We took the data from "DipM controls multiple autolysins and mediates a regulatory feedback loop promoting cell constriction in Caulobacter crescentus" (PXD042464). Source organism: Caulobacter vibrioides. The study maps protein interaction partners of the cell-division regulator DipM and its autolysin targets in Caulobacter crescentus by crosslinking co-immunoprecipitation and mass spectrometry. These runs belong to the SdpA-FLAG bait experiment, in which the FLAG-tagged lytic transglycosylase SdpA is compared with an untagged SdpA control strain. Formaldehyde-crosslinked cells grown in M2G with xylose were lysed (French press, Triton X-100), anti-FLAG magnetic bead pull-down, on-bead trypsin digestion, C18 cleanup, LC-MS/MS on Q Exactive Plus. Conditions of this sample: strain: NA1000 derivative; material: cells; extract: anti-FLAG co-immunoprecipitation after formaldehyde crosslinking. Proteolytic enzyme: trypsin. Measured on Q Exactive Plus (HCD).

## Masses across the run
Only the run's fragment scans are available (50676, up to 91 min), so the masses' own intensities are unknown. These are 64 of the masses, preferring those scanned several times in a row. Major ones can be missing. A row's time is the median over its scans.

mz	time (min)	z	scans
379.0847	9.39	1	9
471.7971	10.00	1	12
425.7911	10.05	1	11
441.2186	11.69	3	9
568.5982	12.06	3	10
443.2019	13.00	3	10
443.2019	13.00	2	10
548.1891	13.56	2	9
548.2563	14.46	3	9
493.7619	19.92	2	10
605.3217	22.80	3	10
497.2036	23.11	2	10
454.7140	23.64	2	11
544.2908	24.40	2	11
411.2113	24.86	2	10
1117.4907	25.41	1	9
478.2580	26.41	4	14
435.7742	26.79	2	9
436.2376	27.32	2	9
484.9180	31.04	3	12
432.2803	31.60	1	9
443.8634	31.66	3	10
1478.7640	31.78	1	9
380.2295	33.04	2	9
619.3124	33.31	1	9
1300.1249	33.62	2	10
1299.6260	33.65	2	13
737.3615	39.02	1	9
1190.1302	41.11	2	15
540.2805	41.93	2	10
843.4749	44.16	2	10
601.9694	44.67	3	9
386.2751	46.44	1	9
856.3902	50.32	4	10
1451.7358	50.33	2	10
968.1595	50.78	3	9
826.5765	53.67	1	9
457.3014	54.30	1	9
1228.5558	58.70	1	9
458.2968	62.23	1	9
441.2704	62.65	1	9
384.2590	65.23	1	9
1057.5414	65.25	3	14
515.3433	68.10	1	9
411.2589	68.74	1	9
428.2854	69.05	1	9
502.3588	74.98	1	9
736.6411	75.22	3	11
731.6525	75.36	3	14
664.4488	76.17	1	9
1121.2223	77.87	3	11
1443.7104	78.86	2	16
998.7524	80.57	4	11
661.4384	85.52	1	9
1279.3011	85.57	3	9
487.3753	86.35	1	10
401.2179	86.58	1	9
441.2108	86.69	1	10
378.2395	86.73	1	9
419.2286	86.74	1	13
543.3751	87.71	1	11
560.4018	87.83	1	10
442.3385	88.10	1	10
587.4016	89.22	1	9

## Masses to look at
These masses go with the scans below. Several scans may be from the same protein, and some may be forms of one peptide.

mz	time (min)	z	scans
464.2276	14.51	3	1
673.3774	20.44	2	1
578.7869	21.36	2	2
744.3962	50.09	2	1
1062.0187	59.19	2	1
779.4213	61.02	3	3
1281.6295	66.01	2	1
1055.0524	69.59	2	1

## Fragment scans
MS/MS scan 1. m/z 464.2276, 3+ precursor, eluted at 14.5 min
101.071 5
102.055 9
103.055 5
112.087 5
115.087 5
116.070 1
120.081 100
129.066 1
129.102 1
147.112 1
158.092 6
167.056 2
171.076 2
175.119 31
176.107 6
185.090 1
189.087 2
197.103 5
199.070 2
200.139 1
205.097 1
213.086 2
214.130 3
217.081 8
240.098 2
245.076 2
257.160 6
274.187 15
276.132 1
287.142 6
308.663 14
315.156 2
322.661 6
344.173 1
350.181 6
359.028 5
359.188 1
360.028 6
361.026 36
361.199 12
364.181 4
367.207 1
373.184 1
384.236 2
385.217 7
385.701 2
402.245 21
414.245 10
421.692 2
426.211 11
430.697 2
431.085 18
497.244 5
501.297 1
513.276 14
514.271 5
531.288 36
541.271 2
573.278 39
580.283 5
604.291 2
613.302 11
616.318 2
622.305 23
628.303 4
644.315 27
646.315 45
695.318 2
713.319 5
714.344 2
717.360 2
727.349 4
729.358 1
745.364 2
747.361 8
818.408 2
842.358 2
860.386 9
Annotation: imm Q = 101.071, imm E = 102.055, imm R-NH3 = 112.087, imm F = 120.081, y1-NH3 = 158.092, y1 = 175.119, int(PD-CO) = 185.090, int(TD-CO) = 189.087, int(TD-H2O) = 199.070, b2 = 205.097, int(PD) = 213.086, int(GR) = 214.130, int(TD) = 217.081, int(DE) = 245.076, y2-NH3 = 257.160, y2 = 274.187, b5^2 = 287.142, b6^2 = 322.661, b3-NH3 = 344.173, b3 = 361.199, b7-H2O^2 = 364.181, b7^2 = 373.184, y3-H2O = 384.236, y3-NH3 = 385.217, y3 = 402.245, b8-H2O^2 = 421.692, int(GRPD) = 426.211, b8^2 = 430.697, y4-H2O = 513.276, y4 = 531.288, b5 = 573.278, y11-H2O^2 = 613.302, a6 = 616.318, y11^2 = 622.305, y5-H2O = 628.303, b6 = 644.315, y5 = 646.315, b7-H2O = 727.349, y6-H2O = 729.358, b7 = 745.364, y6 = 747.361, y7 = 818.408, b8 = 860.386
Shortlist:
#1 FGRPDATDEQVR - very high, 99%
Protein: Multidrug/protein/lipid ABC transporter family, ATP-binding and permease protein (CCNA_03383, A0A0H3CD50)

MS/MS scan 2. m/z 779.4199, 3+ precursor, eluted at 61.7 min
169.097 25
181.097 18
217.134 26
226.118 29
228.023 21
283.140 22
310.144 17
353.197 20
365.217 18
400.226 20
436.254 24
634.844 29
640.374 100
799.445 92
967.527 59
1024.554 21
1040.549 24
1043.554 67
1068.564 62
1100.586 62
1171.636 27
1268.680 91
Annotation: int(PA) = 169.097, int(PAG) = 226.118, y6^2 = 400.226, y11^2 = 634.844, b6 = 640.374, y6 = 799.445, b9 = 967.527, y8 = 1043.554, b10 = 1068.564, y9 = 1100.586, y10 = 1171.636, y11 = 1268.680
Shortlist:
#1 ARAEIVPTETPAGPFPLEVWR - high, 90%
Protein: Acetyltransferase, GNAT family (CCNA_00859, A0A0H3C7Z7)

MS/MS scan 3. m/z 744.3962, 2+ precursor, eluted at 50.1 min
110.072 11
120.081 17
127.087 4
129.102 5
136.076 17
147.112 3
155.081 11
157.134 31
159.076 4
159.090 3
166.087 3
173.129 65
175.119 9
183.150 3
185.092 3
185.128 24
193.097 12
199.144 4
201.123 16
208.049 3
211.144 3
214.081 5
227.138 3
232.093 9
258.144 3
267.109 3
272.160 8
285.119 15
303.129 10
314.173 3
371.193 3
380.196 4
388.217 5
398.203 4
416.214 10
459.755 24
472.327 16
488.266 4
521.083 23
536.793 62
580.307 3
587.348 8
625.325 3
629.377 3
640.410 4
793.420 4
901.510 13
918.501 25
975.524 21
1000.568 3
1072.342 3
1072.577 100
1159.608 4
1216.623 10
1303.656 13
Annotation: imm F = 120.081, int(PG-CO) = 127.087, int(PG) = 155.081, a2 = 157.134, int(LS-CO) = 173.129, y1 = 175.119, int(SP) = 185.092, b2 = 185.128, int(LS) = 201.123, int(SGS-H2O) = 214.081, int(SGS) = 232.093, int(LSG) = 258.144, b3 = 272.160, a5 = 388.217, b5-H2O = 398.203, b5 = 416.214, y8^2 = 459.755, y4 = 472.327, y9^2 = 488.266, y10^2 = 536.793, y11^2 = 580.307, y5 = 587.348, y8 = 918.501, y9 = 975.524, y10 = 1072.577, y11 = 1159.608, y12 = 1216.623, y13 = 1303.656
Shortlist:
#1 ALSGSPGPSFDALIR - very high, 99%
Protein: Lysozyme inhibitor LprI-like N-terminal domain-containing protein (CCNA_03081, A0A0H3CCB4)

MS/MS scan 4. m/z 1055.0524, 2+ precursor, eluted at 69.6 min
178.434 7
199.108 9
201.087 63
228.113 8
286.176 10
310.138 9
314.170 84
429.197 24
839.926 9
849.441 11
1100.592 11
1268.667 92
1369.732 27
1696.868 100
Annotation: int(PT) = 199.108, b2 = 201.087, a3 = 286.176, b3 = 314.170, int(PTET) = 429.197, y15-H2O^2 = 839.926, y9 = 1100.592, y11 = 1268.667, y12 = 1369.732, y15 = 1696.868
Shortlist:
#1 AEIVPTETPAGPFPLEVWR - high, 90%
Protein: Acetyltransferase, GNAT family (CCNA_00859, A0A0H3C7Z7)

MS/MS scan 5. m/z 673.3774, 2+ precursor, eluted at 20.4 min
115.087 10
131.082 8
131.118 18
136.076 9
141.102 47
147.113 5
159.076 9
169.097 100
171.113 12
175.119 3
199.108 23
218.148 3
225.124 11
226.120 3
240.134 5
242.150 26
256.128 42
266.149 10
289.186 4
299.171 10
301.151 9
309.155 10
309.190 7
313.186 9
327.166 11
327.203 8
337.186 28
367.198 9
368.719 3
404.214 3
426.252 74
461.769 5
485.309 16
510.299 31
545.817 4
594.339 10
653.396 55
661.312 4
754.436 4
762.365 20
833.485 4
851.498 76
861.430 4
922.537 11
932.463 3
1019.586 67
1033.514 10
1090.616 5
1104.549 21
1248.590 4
Annotation: a2 = 131.082, int(AP-CO) = 141.102, y1 = 147.113, b2 = 159.076, int(AP) = 169.097, int(VA) = 171.113, int(PT) = 199.108, y2 = 218.148, int(APA) = 240.134, b3 = 256.128, int(PAP) = 266.149, y3 = 289.186, a4 = 299.171, b4-H2O = 309.155, b4 = 327.166, y7^2 = 327.203, int(APAP) = 337.186, int(PAPT) = 367.198, y8-H2O^2 = 368.719, y9^2 = 426.252, y10^2 = 461.769, y5 = 485.309, y11^2 = 510.299, y12^2 = 545.817, y13^2 = 594.339, y7 = 653.396, y8 = 754.436, y9-H2O = 833.485, y9 = 851.498, b10 = 861.430, y10 = 922.537, y11 = 1019.586, y12 = 1090.616
Shortlist:
#1 SAPAPAPTPAPVAAK - very high, 99%
Protein: Uncharacterized protein (CCNA_00729, A0A0H3C7N4)
Apparently also in the isolation window: LQATAVTAADDAAK, 2+, precursor 673.35. Ions: b2 = 242.150, b3 = 313.186, y4 = 404.214, y7 = 661.312, y8 = 762.365, y10 = 932.463, y11 = 1033.514, y12 = 1104.549

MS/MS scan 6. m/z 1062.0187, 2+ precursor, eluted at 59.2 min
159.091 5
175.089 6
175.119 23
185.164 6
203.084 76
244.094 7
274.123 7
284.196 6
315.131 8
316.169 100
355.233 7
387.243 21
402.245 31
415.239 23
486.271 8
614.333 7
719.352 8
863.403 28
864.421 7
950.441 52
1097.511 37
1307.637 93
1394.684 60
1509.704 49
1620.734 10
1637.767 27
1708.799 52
Annotation: a2 = 175.089, y1 = 175.119, b2 = 203.084, int(QD) = 244.094, int(ALV) = 284.196, int(AQD) = 315.131, b3 = 316.169, int(ALVA) = 355.233, a4 = 387.243, y3 = 402.245, b4 = 415.239, b5 = 486.271, b6 = 614.333, y6 = 719.352, y8 = 863.403, y9 = 950.441, y10 = 1097.511, y12 = 1307.637, y13 = 1394.684, y14 = 1509.704, y15-NH3 = 1620.734, y15 = 1637.767, y16 = 1708.799
Shortlist:
#1 MALVAQDSPLFSGSAMDNIR - very high, 99%
Protein: Multidrug/protein/lipid ABC transporter family, ATP-binding and permease protein (CCNA_03383, A0A0H3CD50)

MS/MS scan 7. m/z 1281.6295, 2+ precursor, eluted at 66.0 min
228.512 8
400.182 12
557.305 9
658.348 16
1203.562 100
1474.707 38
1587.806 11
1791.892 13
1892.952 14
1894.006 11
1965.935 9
Annotation: b5 = 400.182, y5 = 557.305, y6 = 658.348, y11 = 1203.562, y14 = 1474.707, y15 = 1587.806, y17 = 1791.892, y18 = 1892.952
Shortlist:
#1 AAADAAQATGFLSALPEGFDTPVGER - high, 90%
Protein: Multidrug/protein/lipid ABC transporter family, ATP-binding and permease protein (CCNA_03383, A0A0H3CD50)

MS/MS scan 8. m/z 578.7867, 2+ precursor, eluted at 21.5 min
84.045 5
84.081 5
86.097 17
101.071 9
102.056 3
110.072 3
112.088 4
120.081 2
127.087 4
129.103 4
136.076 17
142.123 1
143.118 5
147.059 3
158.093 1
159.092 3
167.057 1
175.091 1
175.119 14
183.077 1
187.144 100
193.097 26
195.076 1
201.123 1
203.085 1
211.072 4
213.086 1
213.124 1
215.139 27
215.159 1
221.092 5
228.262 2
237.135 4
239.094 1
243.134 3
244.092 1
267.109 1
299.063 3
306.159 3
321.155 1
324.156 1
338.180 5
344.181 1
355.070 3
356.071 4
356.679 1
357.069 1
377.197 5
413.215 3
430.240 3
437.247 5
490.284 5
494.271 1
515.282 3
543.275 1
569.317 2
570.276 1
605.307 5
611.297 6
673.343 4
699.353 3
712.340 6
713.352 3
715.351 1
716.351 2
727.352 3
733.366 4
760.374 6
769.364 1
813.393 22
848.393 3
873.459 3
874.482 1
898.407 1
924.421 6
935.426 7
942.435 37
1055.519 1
Annotation: imm E-H2O = 84.045, imm L/I = 86.097, imm E = 102.056, imm R-NH3 = 112.088, imm F = 120.081, a2 = 187.144, y2-H2O = 203.085, b2 = 215.139, int(LE) = 243.134, b3 = 344.181, y3 = 377.197, p-NH3^2 = 570.276, y7 = 813.393, y8-H2O = 924.421, y8 = 942.435, y9 = 1055.519
Shortlist:
#1 TLESFTTRMA - very high, 99%
Protein: Acetyltransferase, GNAT family (CCNA_00859, A0A0H3C7Z7)

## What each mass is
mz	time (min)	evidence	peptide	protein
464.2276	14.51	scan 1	FGRPDATDEQVR	Multidrug/protein/lipid ABC transporter family, ATP-binding and permease protein (A0A0H3CD50)
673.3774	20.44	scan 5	SAPAPAPTPAPVAAK	Uncharacterized protein (A0A0H3C7N4)
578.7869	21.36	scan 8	TLESFTTRMA	Acetyltransferase, GNAT family (A0A0H3C7Z7)
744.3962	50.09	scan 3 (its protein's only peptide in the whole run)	ALSGSPGPSFDALIR	Lysozyme inhibitor LprI-like N-terminal domain-containing protein (A0A0H3CCB4) (rests on one peptide)
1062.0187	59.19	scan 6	MALVAQDSPLFSGSAMDNIR	Multidrug/protein/lipid ABC transporter family, ATP-binding and permease protein (A0A0H3CD50)
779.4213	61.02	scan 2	ARAEIVPTETPAGPFPLEVWR	Acetyltransferase, GNAT family (A0A0H3C7Z7)
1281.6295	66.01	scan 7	AAADAAQATGFLSALPEGFDTPVGER	Multidrug/protein/lipid ABC transporter family, ATP-binding and permease protein (A0A0H3CD50)
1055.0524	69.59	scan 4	AEIVPTETPAGPFPLEVWR	Acetyltransferase, GNAT family (A0A0H3C7Z7)

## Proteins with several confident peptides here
- Scans 1, 6 and 7: 3 peptides of Multidrug/protein/lipid ABC transporter family, ATP-binding and permease protein (CCNA_03383, A0A0H3CD50). These scans cover residues 452-509 of its 617 residues.
- Scans 2, 4 and 8: 3 peptides of Acetyltransferase, GNAT family (CCNA_00859, A0A0H3C7Z7). These scans cover residues 170-179 and 262-282 of its 295 residues.